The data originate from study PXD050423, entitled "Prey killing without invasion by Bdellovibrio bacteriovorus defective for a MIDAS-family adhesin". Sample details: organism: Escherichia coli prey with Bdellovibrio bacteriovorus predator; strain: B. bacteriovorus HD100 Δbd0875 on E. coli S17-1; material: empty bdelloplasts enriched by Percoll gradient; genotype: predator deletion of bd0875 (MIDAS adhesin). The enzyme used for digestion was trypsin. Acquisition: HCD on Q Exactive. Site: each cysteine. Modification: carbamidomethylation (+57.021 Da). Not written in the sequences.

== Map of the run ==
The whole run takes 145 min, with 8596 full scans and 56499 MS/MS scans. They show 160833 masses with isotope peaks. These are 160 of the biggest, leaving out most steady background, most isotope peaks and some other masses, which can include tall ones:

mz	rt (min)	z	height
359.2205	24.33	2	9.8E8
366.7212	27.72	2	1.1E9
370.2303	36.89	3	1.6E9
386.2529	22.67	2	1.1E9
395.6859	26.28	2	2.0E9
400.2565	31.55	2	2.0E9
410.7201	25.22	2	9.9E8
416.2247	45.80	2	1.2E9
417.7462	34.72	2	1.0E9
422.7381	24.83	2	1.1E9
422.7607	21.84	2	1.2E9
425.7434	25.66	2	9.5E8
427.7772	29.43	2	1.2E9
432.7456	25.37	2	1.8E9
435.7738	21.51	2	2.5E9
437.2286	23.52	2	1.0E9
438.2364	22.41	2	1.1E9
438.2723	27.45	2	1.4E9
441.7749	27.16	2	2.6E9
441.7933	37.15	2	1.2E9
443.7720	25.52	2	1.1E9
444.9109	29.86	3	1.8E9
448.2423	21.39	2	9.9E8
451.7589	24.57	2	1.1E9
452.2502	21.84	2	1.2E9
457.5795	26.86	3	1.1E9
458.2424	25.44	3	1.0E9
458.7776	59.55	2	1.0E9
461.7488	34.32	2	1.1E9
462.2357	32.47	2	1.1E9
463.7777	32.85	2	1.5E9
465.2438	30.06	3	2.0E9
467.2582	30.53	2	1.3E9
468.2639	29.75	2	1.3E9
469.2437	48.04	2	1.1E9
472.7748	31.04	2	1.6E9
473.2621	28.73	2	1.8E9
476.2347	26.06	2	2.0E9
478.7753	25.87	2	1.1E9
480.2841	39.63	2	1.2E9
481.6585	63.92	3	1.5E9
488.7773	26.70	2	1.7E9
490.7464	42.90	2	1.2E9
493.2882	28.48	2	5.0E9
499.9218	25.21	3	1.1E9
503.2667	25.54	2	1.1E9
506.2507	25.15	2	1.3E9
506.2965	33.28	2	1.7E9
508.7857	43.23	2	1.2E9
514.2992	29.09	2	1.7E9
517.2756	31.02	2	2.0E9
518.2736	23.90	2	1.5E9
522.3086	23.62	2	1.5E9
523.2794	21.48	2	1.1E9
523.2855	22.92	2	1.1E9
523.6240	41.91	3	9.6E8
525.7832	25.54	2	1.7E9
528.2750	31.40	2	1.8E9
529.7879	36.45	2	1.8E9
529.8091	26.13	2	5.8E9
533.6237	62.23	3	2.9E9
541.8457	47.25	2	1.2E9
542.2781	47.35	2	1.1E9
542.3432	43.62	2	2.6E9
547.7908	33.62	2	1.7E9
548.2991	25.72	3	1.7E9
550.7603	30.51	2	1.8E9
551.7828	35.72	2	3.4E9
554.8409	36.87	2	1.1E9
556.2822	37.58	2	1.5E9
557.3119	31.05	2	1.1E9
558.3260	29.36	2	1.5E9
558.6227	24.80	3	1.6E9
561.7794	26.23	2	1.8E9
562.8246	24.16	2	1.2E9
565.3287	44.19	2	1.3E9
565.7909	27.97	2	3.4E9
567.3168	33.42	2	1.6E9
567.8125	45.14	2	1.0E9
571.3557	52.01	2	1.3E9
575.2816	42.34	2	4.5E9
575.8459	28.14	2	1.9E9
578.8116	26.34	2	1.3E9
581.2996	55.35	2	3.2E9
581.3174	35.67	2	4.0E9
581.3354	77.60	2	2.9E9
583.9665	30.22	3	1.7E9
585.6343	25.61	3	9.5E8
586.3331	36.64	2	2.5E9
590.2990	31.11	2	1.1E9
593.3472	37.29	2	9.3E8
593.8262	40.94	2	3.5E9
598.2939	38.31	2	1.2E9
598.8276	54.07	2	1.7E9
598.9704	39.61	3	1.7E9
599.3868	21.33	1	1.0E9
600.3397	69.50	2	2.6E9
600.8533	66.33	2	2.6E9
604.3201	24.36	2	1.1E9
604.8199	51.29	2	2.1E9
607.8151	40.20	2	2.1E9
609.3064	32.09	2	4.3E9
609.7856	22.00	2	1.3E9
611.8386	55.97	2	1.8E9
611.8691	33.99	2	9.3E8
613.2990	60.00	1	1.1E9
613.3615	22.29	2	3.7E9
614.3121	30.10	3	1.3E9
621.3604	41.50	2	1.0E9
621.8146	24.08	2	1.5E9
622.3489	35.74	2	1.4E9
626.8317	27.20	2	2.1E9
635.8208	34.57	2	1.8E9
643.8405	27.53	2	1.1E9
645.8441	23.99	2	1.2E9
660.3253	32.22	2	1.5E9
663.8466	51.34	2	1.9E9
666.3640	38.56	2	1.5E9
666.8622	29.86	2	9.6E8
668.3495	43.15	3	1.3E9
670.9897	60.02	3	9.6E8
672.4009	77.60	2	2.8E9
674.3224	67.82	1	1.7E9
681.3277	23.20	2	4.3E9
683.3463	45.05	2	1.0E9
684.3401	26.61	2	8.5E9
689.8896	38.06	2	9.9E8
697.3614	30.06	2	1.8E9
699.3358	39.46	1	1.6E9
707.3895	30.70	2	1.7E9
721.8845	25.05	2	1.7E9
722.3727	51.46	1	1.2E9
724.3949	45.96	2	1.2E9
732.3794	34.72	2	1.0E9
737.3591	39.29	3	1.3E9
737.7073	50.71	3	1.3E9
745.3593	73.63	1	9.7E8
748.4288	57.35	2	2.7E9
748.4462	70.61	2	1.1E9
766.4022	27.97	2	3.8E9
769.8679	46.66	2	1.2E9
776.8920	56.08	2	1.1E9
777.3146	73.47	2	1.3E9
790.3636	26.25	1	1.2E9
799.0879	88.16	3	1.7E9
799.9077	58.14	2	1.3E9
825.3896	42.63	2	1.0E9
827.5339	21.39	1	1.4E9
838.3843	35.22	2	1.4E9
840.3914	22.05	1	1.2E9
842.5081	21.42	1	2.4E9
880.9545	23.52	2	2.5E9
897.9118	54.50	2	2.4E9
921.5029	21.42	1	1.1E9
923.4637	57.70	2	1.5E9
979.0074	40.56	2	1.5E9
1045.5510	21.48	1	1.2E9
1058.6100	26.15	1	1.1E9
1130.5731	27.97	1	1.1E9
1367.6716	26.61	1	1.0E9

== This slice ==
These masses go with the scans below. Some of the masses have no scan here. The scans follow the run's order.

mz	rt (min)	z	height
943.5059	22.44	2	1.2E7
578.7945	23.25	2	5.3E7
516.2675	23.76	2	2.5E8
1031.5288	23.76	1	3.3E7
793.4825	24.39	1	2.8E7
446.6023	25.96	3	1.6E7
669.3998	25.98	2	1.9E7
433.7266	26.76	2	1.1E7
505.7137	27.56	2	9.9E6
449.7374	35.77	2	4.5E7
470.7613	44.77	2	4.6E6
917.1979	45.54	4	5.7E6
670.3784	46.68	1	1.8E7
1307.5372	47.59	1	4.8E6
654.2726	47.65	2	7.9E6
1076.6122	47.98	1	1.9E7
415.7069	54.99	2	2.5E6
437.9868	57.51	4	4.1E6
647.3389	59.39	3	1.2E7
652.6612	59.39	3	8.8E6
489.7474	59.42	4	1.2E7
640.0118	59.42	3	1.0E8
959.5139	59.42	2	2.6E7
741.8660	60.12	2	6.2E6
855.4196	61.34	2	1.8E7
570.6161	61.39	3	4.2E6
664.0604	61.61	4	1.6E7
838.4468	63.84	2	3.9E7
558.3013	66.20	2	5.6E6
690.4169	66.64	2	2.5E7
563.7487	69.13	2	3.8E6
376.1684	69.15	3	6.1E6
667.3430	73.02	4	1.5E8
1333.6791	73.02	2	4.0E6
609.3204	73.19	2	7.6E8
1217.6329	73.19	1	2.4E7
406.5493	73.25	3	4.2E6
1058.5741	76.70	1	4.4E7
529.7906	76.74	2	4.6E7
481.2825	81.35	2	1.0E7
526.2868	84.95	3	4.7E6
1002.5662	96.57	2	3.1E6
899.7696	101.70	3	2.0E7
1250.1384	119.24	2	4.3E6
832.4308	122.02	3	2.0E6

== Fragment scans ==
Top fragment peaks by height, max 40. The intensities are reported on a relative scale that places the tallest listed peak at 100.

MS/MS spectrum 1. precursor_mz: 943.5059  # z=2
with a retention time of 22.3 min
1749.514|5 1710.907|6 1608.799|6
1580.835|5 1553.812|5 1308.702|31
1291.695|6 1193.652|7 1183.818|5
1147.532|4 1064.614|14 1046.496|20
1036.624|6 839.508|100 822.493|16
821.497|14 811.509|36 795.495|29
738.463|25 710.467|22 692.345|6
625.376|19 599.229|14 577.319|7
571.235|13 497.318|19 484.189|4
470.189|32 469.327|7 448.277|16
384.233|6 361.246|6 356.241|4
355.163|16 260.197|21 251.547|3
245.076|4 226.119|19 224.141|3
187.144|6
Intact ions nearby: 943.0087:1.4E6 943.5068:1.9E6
Best match: RQVIQLTPQEDESTLK via the M+1 peak (high)
Peak annotations: 226.12 = internal PQ, 245.08 = internal ED, 260.20 = y2, 355.16 = internal PQE, 356.24 = a3, 361.25 = y3, 384.23 = b3, 448.28 = y4, 469.33 = a4, 470.19 = internal PQED, 497.32 = b4, 577.32 = y5, 599.23 = internal PQEDE, 625.38 = b5, 692.35 = y6, 710.47 = a6, 738.46 = b6, 811.51 = a7, 821.50 = b7-18, 822.49 = b7-17, 839.51 = b7, 1036.62 = a9, 1046.50 = y9, 1064.61 = b9, 1147.53 = y10, 1193.65 = b10, 1308.70 = b11, 1608.80 = b14-17, 1710.91 = y15-18

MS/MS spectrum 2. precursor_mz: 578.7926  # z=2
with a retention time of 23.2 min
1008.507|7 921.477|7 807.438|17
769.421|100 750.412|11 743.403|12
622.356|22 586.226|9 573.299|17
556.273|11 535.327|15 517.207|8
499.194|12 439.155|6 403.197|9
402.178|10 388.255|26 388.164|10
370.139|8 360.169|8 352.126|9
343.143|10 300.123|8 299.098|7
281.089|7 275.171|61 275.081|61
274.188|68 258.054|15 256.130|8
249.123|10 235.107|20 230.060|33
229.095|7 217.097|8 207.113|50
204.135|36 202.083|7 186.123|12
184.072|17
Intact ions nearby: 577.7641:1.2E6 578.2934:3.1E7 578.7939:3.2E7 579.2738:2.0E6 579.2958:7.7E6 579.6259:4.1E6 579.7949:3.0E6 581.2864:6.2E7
Best match: CNIPVPSDVR (medium)
Peak annotations: 258.05 = b2-17, 274.19 = y2, 275.08 = b2, 360.17 = a3, 388.16 = b3, 556.27 = y5-17, 573.30 = y5, 769.42 = y7

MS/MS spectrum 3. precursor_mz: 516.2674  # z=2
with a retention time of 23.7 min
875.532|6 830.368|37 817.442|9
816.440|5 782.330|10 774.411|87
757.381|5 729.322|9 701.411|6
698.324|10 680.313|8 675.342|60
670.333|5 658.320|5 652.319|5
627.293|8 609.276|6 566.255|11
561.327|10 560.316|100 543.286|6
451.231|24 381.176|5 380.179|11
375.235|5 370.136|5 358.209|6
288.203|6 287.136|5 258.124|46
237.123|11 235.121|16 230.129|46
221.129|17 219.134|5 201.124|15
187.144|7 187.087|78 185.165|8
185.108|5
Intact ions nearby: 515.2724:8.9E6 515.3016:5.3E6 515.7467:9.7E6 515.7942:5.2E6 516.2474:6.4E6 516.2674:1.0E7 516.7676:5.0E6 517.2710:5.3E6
Best match: AWVDGQSLR (high)
Peak annotations: 201.12 = internal SL, 230.13 = a2, 258.12 = b2, 288.20 = y2, 358.21 = y3-17, 375.24 = y3, 543.29 = y5-17, 560.32 = y5, 658.32 = y6-17, 675.34 = y6, 757.38 = y7-17, 774.41 = y7

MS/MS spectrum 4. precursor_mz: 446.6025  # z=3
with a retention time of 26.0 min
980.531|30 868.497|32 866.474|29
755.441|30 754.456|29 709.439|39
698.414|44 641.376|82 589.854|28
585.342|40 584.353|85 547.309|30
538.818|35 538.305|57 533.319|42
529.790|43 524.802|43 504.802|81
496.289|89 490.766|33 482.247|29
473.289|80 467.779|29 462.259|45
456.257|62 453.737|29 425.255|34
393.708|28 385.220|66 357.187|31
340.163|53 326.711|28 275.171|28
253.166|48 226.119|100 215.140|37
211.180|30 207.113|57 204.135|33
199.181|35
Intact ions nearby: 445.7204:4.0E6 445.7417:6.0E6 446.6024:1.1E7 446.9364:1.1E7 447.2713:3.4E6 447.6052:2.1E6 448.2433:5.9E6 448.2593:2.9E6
Best match: LRDAKPQGGIGLL (high)
Peak annotations: 253.17 = b2-17, 340.16 = internal PQGG, 385.22 = b3, 425.26 = internal AKPQ, 453.74 = b9-17^2, 456.26 = b4, 462.26 = b9^2, 538.31 = b11-18^2, 547.31 = b11^2, 584.35 = b5, 754.46 = y8, 866.47 = b8

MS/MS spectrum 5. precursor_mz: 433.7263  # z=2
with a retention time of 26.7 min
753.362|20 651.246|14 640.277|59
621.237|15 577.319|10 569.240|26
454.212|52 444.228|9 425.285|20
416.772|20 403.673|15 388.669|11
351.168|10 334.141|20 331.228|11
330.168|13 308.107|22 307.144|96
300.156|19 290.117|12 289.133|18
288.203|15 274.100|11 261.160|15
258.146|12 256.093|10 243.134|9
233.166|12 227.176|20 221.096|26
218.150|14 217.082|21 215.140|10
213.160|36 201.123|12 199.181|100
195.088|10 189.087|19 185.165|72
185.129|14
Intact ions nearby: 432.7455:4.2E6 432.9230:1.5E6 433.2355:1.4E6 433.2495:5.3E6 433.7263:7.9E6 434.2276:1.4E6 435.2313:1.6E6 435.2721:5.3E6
Best match: LLADFCK (high)
Peak annotations: 185.13 = internal LA, 199.18 = a2, 227.18 = b2, 289.13 = y2-18, 290.12 = y2-17, 300.16 = internal LAD, 307.14 = y2, 308.11 = internal FC, 334.14 = internal ADF, 454.21 = y3, 569.24 = y4, 640.28 = y5, 753.36 = y6

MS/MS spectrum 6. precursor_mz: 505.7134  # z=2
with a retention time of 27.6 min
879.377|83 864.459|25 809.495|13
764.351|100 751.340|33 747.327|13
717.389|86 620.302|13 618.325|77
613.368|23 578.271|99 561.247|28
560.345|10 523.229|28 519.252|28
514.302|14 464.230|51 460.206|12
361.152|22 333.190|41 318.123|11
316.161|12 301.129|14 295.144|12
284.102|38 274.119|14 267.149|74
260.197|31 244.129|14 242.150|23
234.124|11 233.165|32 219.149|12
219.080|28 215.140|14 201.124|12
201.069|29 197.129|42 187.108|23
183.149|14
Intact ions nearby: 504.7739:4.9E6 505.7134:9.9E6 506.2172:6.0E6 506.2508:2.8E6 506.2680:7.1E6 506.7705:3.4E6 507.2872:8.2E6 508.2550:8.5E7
Best match: MDWNMSAR (high)
Peak annotations: 219.08 = a2, 316.16 = y3-17, 333.19 = y3, 464.23 = y4, 561.25 = y5-17, 578.27 = y5, 747.33 = y6-17, 764.35 = y6, 879.38 = y7

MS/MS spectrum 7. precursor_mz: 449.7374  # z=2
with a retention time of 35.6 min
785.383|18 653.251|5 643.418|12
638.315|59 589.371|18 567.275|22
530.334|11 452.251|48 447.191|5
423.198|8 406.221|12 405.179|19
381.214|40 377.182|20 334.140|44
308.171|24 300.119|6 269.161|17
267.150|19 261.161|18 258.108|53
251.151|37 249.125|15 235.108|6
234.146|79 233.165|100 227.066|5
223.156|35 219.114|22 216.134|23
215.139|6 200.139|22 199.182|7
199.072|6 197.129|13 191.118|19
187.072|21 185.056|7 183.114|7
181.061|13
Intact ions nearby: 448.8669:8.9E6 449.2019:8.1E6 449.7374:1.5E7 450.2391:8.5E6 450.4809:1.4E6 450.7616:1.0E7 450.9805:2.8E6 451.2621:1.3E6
Best match: LFADAFSK (high)
Peak annotations: 187.07 = internal AD, 191.12 = internal FA-28, 216.13 = y2-18, 219.11 = internal FA, 233.17 = a2, 234.15 = y2, 235.11 = internal FS, 258.11 = internal ADA, 261.16 = b2, 334.14 = internal FAD, 381.21 = y3, 405.18 = internal FADA, 452.25 = y4, 567.28 = y5, 638.32 = y6, 785.38 = y7

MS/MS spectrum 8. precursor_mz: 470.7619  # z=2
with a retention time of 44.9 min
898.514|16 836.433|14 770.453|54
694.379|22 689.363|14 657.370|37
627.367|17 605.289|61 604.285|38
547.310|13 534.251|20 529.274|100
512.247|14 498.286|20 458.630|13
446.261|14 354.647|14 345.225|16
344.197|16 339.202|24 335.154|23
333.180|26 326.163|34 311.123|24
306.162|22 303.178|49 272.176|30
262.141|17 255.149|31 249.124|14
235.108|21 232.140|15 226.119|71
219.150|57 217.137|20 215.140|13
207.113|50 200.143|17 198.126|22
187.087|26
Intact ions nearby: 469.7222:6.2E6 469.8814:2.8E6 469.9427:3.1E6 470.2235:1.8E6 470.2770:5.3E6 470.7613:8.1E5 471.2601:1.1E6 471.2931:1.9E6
Best match: FVFTIADK (fairly high)
Peak annotations: 219.15 = a2, 262.14 = y2, 333.18 = y3, 446.26 = y4, 547.31 = y5, 694.38 = y6

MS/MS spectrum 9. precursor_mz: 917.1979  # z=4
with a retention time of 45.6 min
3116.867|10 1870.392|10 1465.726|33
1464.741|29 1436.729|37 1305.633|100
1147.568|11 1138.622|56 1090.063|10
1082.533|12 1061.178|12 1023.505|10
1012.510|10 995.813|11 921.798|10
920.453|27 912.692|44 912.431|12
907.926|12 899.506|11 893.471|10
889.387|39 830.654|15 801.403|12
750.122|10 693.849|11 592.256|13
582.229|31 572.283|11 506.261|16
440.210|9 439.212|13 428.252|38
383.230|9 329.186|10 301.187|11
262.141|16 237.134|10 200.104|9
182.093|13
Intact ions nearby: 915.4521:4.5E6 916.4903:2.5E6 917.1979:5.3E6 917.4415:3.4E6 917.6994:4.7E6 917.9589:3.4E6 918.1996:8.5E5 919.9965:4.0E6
Best match: QAFHDASFMLRPAHQQQVADILRDPEASENDK via the M+1 peak (low)
Peak annotations: 182.09 = b2-18, 200.10 = b2, 262.14 = y2, 582.23 = b5-17, 592.26 = y5, 693.85 = y12^2, 889.39 = y8, 912.69 = p-17^4, 1061.18 = y28^3, 1082.53 = b19^2

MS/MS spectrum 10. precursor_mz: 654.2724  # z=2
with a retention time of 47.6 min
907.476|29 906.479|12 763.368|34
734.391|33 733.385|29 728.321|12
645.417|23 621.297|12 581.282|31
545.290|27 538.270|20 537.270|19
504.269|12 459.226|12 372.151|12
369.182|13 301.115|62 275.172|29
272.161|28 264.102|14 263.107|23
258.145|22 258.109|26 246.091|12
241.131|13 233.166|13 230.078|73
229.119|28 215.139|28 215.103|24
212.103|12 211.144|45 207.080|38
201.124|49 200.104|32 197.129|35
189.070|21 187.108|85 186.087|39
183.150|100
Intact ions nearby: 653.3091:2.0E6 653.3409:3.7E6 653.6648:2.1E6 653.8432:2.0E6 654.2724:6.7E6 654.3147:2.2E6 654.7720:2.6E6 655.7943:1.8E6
Best match: NDAADLGAAGGMGGM (fairly high)
Peak annotations: 189.07 = y2-18, 207.08 = y2, 230.08 = b2, 246.09 = y3-18, 264.10 = y3, 301.12 = b3, 372.15 = b4, 728.32 = b8

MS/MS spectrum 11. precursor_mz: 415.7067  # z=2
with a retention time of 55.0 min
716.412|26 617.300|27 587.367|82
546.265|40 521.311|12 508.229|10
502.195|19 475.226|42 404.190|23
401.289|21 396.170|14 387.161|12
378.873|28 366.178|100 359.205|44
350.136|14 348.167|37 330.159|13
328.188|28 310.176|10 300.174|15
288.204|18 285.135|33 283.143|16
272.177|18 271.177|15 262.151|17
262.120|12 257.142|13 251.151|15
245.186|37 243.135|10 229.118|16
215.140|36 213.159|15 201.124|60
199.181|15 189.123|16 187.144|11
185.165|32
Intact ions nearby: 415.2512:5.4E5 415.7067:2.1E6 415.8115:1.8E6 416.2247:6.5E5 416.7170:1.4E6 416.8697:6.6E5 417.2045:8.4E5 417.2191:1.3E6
Best match: DIHFEGL (medium)
Peak annotations: 189.12 = y2, 201.12 = a2, 229.12 = b2, 348.17 = b3-18, 366.18 = b3

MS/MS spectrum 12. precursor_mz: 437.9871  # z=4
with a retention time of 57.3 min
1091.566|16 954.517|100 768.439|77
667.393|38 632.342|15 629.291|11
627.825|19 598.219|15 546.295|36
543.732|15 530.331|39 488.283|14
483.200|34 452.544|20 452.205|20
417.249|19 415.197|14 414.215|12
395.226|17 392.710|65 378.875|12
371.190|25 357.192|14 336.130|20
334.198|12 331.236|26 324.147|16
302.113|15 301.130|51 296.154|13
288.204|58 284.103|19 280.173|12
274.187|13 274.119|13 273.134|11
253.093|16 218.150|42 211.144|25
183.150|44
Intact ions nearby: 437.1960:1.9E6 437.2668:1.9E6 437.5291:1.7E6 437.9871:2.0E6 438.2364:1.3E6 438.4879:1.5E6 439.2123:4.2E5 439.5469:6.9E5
Best match: IGNPLYHWTHLELR (high)
Peak annotations: 288.20 = y2, 334.20 = y5^2, 414.22 = internal LYH, 417.25 = y3, 530.33 = y4, 546.30 = y8^2, 627.83 = y9^2, 667.39 = y5, 768.44 = y6, 954.52 = y7, 1091.57 = y8

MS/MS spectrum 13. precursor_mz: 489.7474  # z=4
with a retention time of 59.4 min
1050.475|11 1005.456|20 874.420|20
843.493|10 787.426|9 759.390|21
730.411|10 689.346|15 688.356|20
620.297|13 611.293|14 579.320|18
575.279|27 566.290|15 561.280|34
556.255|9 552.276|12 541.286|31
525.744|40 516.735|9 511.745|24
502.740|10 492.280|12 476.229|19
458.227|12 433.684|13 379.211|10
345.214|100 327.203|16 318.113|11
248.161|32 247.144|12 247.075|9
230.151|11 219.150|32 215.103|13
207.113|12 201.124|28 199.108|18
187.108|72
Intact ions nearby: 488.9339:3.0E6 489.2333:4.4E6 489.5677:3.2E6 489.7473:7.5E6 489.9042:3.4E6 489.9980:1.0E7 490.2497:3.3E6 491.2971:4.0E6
Best match: VKDDLQELAVVESFPTK + a calcium ion in place of two protons (+37.947 Da) (site open) (fairly high)
Peak annotations: 230.15 = y2-18, 248.16 = y2, 327.20 = y3-18, 345.21 = y3, 433.68 = b7^2, 458.23 = b4, 492.28 = y4, 516.74 = b9-18^2, 525.74 = b9^2, 575.28 = b10^2, 579.32 = y5, 620.30 = y11-18^2, 1050.48 = b9

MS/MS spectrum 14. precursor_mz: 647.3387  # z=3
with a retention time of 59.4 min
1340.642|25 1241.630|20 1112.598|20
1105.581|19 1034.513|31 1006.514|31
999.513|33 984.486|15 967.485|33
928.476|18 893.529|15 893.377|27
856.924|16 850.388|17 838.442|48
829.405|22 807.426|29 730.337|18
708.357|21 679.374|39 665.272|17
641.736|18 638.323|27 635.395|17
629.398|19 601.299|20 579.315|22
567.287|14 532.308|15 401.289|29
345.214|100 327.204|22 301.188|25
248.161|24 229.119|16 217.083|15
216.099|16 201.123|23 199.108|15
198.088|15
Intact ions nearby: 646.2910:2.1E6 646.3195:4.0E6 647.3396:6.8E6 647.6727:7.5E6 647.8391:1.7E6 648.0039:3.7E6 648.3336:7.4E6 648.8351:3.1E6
Relative to scan 13, this peptide measures about 15.97 Da lighter. Shared peaks include scan 13's y2, y3 and y5.
Best match: VKDDLQELAVVESFPTK plus a sodium ion in place of a proton (+21.982 Da), site not determined (fairly high)
Peak annotations: 248.16 = y2, 327.20 = y3-18, 345.21 = y3, 579.32 = y5, 730.34 = y6, 829.41 = y7, 856.92 = y15^2, 928.48 = y8, 999.51 = y9, 1112.60 = y10, 1241.63 = y11

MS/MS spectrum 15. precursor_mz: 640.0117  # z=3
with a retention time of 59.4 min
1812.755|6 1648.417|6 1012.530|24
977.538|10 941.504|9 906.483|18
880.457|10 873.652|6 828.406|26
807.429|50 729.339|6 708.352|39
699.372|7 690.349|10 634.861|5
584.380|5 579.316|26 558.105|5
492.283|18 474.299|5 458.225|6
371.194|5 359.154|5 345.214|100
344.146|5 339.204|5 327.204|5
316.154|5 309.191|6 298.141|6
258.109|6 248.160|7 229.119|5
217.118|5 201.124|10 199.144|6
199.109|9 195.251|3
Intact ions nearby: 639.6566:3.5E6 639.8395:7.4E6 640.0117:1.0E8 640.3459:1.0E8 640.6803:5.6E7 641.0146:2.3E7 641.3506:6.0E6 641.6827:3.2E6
Against scan 14, this peptide measures about 21.98 Da lighter. Shared peaks include that scan's y2, y3 and y5. Shifted by that mass: that scan's y6 to 708.35, y7 to 807.43, y8 to 906.48, y9 to 977.54.
Best match: VKDDLQELAVVESFPTK (high)
Peak annotations: 199.11 = internal PT, 199.14 = internal VV, 201.12 = internal DL-28, 229.12 = internal DL, 248.16 = y2, 258.11 = internal QE, 298.14 = internal VES-18, 316.15 = internal VES, 327.20 = y3-18, 344.15 = internal DDL, 345.21 = y3, 359.15 = internal KDD, 371.19 = internal LQE, 458.23 = b4, 492.28 = y4, 579.32 = y5, 690.35 = y6-18, 699.37 = b6, 708.35 = y6, 807.43 = y7, 828.41 = b7, 906.48 = y8, 941.50 = b8, 977.54 = y9, 1012.53 = b9

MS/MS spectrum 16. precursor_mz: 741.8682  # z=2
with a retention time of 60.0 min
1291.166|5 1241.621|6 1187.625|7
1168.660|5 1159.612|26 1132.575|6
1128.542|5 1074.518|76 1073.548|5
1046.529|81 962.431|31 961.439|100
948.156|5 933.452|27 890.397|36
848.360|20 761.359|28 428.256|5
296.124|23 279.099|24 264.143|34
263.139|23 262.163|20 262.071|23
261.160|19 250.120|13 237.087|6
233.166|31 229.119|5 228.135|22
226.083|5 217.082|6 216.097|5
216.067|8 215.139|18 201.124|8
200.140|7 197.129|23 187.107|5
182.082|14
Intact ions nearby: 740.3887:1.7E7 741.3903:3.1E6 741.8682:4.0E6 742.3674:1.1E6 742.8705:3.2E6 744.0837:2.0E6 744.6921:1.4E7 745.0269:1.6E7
Best match: IGGDRFDEAIINY (high)
Peak annotations: 182.08 = y1, 200.14 = a3, 228.14 = b3, 279.10 = y2-17, 296.12 = y2, 761.36 = b7, 890.40 = b8, 961.44 = b9, 1046.53 = a10, 1074.52 = b10

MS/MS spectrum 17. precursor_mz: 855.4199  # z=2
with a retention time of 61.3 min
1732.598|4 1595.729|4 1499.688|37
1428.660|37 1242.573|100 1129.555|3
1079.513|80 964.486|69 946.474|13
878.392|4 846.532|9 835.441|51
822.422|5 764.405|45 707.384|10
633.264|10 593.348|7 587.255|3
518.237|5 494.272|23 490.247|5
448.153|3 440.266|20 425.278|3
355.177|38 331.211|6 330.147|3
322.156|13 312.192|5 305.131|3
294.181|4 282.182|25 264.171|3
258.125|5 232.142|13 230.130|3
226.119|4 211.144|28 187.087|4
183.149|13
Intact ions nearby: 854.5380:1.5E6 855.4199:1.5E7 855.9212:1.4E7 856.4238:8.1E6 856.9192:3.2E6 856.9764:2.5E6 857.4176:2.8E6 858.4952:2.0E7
Best match: IPAWYDEAGNVYVGR (high)
Peak annotations: 183.15 = a2, 211.14 = b2, 230.13 = internal AW-28, 232.14 = y2, 258.13 = internal AW, 264.17 = b3-18, 282.18 = b3, 331.21 = y3, 355.18 = internal PAW, 494.27 = y4, 518.24 = internal PAWY, 593.35 = y5, 633.26 = internal PAWYD, 707.38 = y6, 764.41 = y7, 835.44 = y8, 946.47 = y9-18, 964.49 = y9, 1079.51 = y10, 1242.57 = y11, 1428.66 = y12, 1499.69 = y13

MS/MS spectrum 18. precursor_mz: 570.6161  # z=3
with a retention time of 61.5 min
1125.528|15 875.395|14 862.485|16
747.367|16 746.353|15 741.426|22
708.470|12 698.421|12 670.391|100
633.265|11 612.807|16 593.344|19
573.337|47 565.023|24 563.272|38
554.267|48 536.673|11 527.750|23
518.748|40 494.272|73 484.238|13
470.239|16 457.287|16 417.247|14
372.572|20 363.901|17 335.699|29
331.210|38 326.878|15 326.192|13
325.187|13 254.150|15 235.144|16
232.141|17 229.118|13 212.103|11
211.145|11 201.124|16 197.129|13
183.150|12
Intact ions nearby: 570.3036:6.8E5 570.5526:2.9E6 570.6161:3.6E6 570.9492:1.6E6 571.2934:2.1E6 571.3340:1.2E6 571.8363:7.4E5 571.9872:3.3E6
The same neutral mass as scan 17, at another charge and at about the same time. Shared peaks include scan 17's b2, y2, y3, y4 and y5.
Best match: IPAWYDEAGNVYVGR (high)
Peak annotations: 183.15 = a2, 211.15 = b2, 232.14 = y2, 331.21 = y3, 494.27 = y4, 593.34 = y5, 633.27 = internal PAWYD, 746.35 = b6, 875.40 = b7

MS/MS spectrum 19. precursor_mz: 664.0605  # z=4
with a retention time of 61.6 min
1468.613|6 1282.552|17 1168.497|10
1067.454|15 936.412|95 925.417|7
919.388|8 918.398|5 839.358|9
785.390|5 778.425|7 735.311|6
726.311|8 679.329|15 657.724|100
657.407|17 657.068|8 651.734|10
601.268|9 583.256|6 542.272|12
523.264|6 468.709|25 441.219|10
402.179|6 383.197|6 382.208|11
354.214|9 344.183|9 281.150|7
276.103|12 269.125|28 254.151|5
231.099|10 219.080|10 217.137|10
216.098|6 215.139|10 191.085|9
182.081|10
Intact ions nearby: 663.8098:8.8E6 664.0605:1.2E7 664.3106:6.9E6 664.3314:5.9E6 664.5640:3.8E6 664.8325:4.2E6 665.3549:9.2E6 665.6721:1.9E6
Best match: unassigned

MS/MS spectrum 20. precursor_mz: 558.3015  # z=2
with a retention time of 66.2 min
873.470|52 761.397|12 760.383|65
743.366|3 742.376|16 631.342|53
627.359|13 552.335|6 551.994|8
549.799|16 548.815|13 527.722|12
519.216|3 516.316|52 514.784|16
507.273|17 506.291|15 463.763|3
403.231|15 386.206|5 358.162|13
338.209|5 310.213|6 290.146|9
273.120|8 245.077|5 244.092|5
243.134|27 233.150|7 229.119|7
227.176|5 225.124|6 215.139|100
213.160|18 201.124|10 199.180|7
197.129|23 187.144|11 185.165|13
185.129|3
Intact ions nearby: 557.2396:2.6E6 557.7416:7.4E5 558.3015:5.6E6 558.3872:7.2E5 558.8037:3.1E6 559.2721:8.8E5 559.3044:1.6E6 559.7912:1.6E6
Best match: EIIEDILDR (high)
Peak annotations: 199.18 = internal II-28, 201.12 = internal DI-28, 215.14 = a2, 225.12 = b2-18, 227.18 = internal II, 229.12 = internal DI, 243.13 = b2, 245.08 = internal ED, 273.12 = y2-17, 290.15 = y2, 338.21 = b3-18, 358.16 = internal IED, 386.21 = y3-17, 403.23 = y3, 516.32 = y4, 631.34 = y5, 742.38 = y6-18, 743.37 = y6-17, 760.38 = y6, 873.47 = y7

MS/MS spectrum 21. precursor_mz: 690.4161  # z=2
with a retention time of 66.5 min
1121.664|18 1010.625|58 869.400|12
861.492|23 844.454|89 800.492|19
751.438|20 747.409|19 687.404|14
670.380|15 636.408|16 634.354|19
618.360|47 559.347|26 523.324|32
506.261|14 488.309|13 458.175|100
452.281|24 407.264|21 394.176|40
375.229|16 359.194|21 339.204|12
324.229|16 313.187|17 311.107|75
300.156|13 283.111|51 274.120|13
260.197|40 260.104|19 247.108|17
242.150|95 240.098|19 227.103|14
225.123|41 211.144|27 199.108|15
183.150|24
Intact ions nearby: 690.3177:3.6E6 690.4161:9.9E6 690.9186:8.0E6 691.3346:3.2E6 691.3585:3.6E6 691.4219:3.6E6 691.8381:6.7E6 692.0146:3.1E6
Best match: LQQPLLQAIDLK (high)
Peak annotations: 225.12 = b2-17, 242.15 = b2, 260.20 = y2, 300.16 = internal AID, 313.19 = internal LQA, 324.23 = internal PLL, 339.20 = internal QPL, 375.23 = y3, 488.31 = y4, 523.32 = internal PLLQA, 559.35 = y5, 636.41 = internal PLLQAI, 670.38 = y6-17, 687.40 = y6, 800.49 = y7, 1010.63 = y9, 1121.66 = y10-17

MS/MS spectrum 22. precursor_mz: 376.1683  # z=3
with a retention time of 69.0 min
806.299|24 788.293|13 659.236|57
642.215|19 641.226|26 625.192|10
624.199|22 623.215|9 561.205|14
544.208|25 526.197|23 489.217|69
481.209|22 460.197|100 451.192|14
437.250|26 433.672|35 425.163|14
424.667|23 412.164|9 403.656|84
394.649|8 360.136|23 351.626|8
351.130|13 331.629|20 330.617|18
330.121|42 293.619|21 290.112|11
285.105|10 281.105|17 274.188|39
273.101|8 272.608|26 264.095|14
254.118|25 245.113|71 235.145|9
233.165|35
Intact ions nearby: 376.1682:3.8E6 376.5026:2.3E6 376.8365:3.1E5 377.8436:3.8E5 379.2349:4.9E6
Best match: FLFDEYVR with a calcium ion in place of two protons (+37.947 Da); the site is not settled (fairly high)
Peak annotations: 233.17 = a2, 274.19 = y2, 351.13 = y5-18^2, 351.63 = y5-17^2, 360.14 = y5^2, 424.67 = y6-18^2, 425.16 = y6-17^2, 433.67 = y6^2, 437.25 = y3, 481.21 = y7-18^2, 561.21 = b4

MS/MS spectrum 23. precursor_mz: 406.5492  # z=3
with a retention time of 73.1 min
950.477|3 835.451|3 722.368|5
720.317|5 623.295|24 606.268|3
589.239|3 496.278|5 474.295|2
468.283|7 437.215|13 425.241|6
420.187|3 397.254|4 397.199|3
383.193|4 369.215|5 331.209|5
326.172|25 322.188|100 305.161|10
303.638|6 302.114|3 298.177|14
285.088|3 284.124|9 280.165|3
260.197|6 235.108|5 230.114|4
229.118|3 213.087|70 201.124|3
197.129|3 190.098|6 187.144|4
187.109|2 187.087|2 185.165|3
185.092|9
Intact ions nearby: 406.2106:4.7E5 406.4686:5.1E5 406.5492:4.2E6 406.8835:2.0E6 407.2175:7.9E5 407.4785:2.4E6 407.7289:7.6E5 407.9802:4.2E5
Best match: VAPDIVWDFR (high)
Peak annotations: 185.09 = internal PD-28, 201.12 = internal DI-28, 213.09 = internal PD, 229.12 = internal DI, 284.12 = internal APD, 302.11 = internal WD, 303.64 = y4-17^2, 305.16 = y2-17, 322.19 = y2, 326.17 = internal PDI, 383.19 = b4, 420.19 = y3-17, 425.24 = internal PDIV, 437.22 = y3, 468.28 = a5, 496.28 = b5, 606.27 = y4-17, 623.30 = y4, 722.37 = y5, 835.45 = y6, 950.48 = y7

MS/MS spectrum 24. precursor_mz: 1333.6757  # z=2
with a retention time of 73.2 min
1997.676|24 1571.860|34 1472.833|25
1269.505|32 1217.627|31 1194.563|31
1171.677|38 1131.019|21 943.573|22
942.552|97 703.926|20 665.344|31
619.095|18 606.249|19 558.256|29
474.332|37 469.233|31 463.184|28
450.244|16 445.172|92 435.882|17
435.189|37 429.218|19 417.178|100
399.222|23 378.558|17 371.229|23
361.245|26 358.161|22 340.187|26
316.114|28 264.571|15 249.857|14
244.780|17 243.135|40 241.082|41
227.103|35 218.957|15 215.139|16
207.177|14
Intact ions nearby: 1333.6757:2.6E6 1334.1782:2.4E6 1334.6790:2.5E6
Best match: EEGFIEDFKVEGDTKPELELTLK (fairly high)
Peak annotations: 241.08 = b2-18, 316.11 = b3, 340.19 = internal PEL, 358.16 = internal IED, 361.25 = y3, 435.19 = a4, 445.17 = b4-18, 463.18 = b4, 469.23 = internal PELE, 474.33 = y4, 558.26 = b5-18, 942.55 = y8, 1171.68 = y10, 1194.56 = b10, 1571.86 = y14

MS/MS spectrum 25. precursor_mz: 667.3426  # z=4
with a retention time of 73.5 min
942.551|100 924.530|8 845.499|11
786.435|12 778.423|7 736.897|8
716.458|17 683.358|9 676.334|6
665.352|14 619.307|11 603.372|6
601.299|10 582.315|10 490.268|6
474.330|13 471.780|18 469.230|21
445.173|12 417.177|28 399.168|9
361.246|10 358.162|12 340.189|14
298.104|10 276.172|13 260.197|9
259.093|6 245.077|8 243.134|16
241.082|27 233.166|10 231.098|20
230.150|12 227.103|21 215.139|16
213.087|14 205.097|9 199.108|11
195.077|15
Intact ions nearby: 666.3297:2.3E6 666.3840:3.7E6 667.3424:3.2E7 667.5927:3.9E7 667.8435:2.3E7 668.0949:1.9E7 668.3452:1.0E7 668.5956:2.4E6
The same neutral mass as scan 24, in a different charge state and at about the same time. The peaks in common include scan 24's y3, y4 and y8.
Best match: EEGFIEDFKVEGDTKPELELTLK (fairly high)
Peak annotations: 199.11 = internal PE-28, 205.10 = internal GF, 215.14 = internal LT, 227.10 = internal PE, 230.15 = internal TK, 231.10 = a2, 241.08 = b2-18, 243.13 = internal IE, 245.08 = internal ED, 259.09 = b2, 260.20 = y2, 276.17 = internal FK, 298.10 = b3-18, 340.19 = internal PEL, 358.16 = internal IED, 361.25 = y3, 445.17 = b4-18, 469.23 = internal PELE, 471.78 = y8^2, 474.33 = y4, 490.27 = internal DFKV, 582.32 = internal PELEL, 603.37 = y5, 683.36 = internal PELELT, 716.46 = y6, 736.90 = y13^2, 786.44 = y14^2, 845.50 = y7, 942.55 = y8

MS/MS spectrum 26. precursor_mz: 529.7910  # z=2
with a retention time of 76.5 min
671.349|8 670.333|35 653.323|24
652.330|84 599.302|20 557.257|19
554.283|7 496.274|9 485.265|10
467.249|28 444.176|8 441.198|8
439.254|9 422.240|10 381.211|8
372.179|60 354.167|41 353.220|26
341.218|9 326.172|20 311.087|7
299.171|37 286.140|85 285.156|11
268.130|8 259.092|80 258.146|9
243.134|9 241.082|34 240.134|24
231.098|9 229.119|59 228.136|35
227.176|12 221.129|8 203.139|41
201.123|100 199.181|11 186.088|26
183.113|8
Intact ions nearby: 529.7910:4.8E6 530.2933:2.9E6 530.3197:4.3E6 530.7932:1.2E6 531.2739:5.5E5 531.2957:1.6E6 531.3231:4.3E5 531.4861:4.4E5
Best match: EEILNAVSLA (high)
Peak annotations: 183.11 = internal SL-18, 186.09 = internal NA, 199.18 = internal IL-28, 201.12 = internal SL, 203.14 = y2, 227.18 = internal IL, 228.14 = internal LN, 231.10 = a2, 240.13 = internal AVS-18, 241.08 = b2-18, 243.13 = internal EI, 258.15 = internal AVS, 259.09 = b2, 285.16 = internal NAV, 299.17 = internal LNA, 341.22 = internal ILN, 354.17 = b3-18, 372.18 = b3, 467.25 = b4-18, 485.27 = b4, 599.30 = b5, 652.33 = b6-18, 653.32 = b6-17, 670.33 = b6

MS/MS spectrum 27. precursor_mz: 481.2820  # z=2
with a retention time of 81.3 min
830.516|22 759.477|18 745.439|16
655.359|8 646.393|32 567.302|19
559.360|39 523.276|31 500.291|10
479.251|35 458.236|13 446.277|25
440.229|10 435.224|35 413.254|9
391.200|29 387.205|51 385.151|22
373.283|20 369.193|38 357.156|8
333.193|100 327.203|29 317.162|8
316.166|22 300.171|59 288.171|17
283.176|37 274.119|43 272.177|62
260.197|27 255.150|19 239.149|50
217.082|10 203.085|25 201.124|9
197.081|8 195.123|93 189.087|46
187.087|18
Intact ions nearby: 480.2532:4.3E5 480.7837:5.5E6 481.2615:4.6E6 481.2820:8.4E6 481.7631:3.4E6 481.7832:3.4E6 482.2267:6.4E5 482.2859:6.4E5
Best match: MALSWLLK (high)
Peak annotations: 203.09 = b2, 260.20 = y2, 288.17 = a3, 316.17 = b3, 373.28 = y3, 559.36 = y4, 646.39 = y5, 759.48 = y6, 830.52 = y7

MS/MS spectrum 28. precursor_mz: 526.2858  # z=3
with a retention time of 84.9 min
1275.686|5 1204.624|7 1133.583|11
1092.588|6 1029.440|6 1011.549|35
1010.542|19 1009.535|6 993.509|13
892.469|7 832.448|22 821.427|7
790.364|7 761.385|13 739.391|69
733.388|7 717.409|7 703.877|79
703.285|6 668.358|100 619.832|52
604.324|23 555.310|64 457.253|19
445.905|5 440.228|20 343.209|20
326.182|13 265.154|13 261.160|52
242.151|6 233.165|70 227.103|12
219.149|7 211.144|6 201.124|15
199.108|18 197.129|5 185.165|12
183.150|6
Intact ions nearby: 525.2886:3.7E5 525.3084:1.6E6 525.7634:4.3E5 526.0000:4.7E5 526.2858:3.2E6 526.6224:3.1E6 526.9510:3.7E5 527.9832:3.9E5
Best match: VAAPESLAVLFNPAR and a sodium ion in place of a proton (+21.982 Da), position not fixed by the fragments (fairly high)
Peak annotations: 201.12 = internal SL, 233.17 = internal LF-28, 242.15 = b3, 261.16 = internal LF, 326.18 = y3-17, 343.21 = y3, 440.23 = y4-17, 445.91 = y12^3, 457.25 = y4, 604.32 = y5, 619.83 = y11^2, 668.36 = y12^2, 703.88 = y13^2, 717.41 = y6, 733.39 = a8, 739.39 = y14^2, 761.39 = b8

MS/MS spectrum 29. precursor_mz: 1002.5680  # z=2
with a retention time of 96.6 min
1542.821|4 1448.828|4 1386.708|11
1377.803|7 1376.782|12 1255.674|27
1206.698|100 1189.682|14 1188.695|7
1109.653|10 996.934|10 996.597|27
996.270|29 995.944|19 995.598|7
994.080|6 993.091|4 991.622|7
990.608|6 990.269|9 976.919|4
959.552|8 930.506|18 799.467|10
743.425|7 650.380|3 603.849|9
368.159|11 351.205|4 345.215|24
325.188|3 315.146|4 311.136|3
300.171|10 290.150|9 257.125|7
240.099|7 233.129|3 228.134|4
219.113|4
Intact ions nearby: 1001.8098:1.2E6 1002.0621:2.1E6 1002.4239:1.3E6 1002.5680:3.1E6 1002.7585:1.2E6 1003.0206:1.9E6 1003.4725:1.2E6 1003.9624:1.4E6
Best match: LWQQAGLPPGVLNLVQGGR via the M+1 peak (medium)
Peak annotations: 257.13 = internal QAG, 300.17 = b2, 351.21 = internal PPGV, 603.85 = y12^2, 743.43 = y7, 1109.65 = y11, 1189.68 = y12-17, 1206.70 = y12, 1376.78 = y14

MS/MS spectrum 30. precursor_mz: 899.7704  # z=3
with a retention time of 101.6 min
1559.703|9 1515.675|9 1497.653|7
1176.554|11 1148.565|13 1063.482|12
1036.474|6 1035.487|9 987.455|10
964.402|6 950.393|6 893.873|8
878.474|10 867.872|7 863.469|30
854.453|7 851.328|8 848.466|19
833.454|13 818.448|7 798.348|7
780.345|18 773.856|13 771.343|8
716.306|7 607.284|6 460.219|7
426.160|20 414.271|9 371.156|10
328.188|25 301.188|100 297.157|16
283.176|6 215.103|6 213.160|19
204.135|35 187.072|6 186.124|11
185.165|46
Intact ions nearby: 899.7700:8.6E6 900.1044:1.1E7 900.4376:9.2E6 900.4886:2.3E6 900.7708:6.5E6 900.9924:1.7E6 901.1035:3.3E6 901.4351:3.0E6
Best match: IVDAQGNDVLIPGTDMPAQYFLPGK plus a calcium ion in place of two protons (+37.947 Da), site not determined (low)
Peak annotations: 185.17 = a2, 186.12 = y2-18, 187.07 = internal DA, 204.14 = y2, 213.16 = b2, 215.10 = internal VD, 283.18 = y3-18, 297.16 = internal PAQ, 301.19 = y3, 328.19 = b3, 371.16 = internal PGTD, 414.27 = y4, 460.22 = internal PAQY, 851.33 = b8, 950.39 = b9, 1035.49 = a10, 1063.48 = b10, 1148.57 = a11, 1176.55 = b11

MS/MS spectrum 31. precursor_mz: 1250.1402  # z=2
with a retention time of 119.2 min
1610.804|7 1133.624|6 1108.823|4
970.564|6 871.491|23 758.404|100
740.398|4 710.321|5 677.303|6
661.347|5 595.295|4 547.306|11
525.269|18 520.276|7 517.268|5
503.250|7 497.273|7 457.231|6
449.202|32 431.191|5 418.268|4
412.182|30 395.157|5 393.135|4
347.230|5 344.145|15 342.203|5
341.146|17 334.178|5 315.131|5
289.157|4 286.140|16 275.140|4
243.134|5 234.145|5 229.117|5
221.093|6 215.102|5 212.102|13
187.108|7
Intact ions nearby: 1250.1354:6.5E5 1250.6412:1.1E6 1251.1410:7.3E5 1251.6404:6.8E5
Best match: YGLDVELVTFNDYVLPNEALSK (high)
Peak annotations: 187.11 = internal DV-28, 212.10 = internal PN, 215.10 = internal DV, 221.09 = b2, 229.12 = internal LD, 234.15 = y2, 243.13 = internal EL, 286.14 = internal GLD, 315.13 = internal NEA, 334.18 = b3, 341.15 = internal PNE, 342.20 = internal VEL, 344.15 = internal DVE, 347.23 = y3, 412.18 = internal PNEA, 418.27 = y4, 431.19 = b4-18, 449.20 = b4, 457.23 = internal LDVE, 525.27 = internal PNEAL, 547.31 = y5, 661.35 = y6, 677.30 = b6, 740.40 = y7-18, 758.40 = y7, 871.49 = y8, 970.56 = y9, 1133.62 = y10, 1610.80 = y14

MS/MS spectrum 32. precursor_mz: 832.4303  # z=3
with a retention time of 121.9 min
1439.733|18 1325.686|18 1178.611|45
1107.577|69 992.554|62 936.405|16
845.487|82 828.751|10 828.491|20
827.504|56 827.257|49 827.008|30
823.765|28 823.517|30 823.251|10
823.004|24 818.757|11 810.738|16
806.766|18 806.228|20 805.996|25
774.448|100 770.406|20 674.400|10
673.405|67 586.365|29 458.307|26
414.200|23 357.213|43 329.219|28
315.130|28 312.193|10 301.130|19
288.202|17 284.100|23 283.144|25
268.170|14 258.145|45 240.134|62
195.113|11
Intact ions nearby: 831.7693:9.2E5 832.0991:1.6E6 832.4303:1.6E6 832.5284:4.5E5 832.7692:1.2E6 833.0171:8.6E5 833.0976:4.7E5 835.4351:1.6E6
Best match: VSAVVGEQVWNFADFATSQGILR via the M+1 peak (high)
Peak annotations: 240.13 = b3-18, 258.15 = b3, 288.20 = y2, 301.13 = internal WN, 315.13 = internal GEQ, 329.22 = a4, 357.21 = b4, 414.20 = internal VGEQ, 458.31 = y4, 586.37 = y5, 673.41 = y6, 770.41 = b8, 774.45 = y7, 845.49 = y8, 992.55 = y9, 1107.58 = y10, 1178.61 = y11, 1325.69 = y12, 1439.73 = y13

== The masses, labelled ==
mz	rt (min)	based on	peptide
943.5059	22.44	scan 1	RQVIQLTPQEDESTLK via the M+1 peak
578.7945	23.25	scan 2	CNIPVPSDVR (uncertain)
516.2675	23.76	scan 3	AWVDGQSLR
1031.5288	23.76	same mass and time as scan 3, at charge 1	AWVDGQSLR
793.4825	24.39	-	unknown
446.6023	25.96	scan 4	LRDAKPQGGIGLL
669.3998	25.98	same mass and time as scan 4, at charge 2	LRDAKPQGGIGLL
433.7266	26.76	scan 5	LLADFCK
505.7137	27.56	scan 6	MDWNMSAR
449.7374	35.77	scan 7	LFADAFSK
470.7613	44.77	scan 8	FVFTIADK
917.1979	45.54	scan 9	QAFHDASFMLRPAHQQQVADILRDPEASENDK via the M+1 peak (uncertain)
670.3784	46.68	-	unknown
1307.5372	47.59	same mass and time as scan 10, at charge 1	NDAADLGAAGGMGGM
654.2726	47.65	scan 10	NDAADLGAAGGMGGM
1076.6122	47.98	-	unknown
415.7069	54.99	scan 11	DIHFEGL (uncertain)
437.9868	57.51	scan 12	IGNPLYHWTHLELR
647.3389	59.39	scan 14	VKDDLQELAVVESFPTK + a sodium ion in place of a proton (+21.982 Da) (site open)
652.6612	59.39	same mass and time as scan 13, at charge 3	VKDDLQELAVVESFPTK with a calcium ion in place of two protons (+37.947 Da); the site is not settled
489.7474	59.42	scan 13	VKDDLQELAVVESFPTK and a calcium ion in place of two protons (+37.947 Da), position not fixed by the fragments
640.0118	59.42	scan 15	VKDDLQELAVVESFPTK
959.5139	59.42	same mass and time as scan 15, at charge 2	VKDDLQELAVVESFPTK
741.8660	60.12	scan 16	IGGDRFDEAIINY
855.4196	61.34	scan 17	IPAWYDEAGNVYVGR
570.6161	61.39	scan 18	IPAWYDEAGNVYVGR
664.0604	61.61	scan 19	unknown
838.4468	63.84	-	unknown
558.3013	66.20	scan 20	EIIEDILDR
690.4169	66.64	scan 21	LQQPLLQAIDLK
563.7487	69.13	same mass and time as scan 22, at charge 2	FLFDEYVR with a calcium ion in place of two protons (+37.947 Da); the site is not settled
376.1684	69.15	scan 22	FLFDEYVR plus a calcium ion in place of two protons (+37.947 Da), site not determined
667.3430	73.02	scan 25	EEGFIEDFKVEGDTKPELELTLK
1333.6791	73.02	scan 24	EEGFIEDFKVEGDTKPELELTLK
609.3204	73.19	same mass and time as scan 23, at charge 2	VAPDIVWDFR
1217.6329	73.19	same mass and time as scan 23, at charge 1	VAPDIVWDFR
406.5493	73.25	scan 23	VAPDIVWDFR
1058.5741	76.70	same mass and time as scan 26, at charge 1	EEILNAVSLA
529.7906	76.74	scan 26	EEILNAVSLA
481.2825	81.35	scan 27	MALSWLLK
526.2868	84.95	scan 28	VAAPESLAVLFNPAR with a sodium ion in place of a proton (+21.982 Da) (unlocalised)
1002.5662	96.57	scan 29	LWQQAGLPPGVLNLVQGGR via the M+1 peak (uncertain)
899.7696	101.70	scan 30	IVDAQGNDVLIPGTDMPAQYFLPGK + a calcium ion in place of two protons (+37.947 Da) (site open) (only a guess)
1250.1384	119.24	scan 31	YGLDVELVTFNDYVLPNEALSK
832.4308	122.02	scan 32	VSAVVGEQVWNFADFATSQGILR via the M+1 peak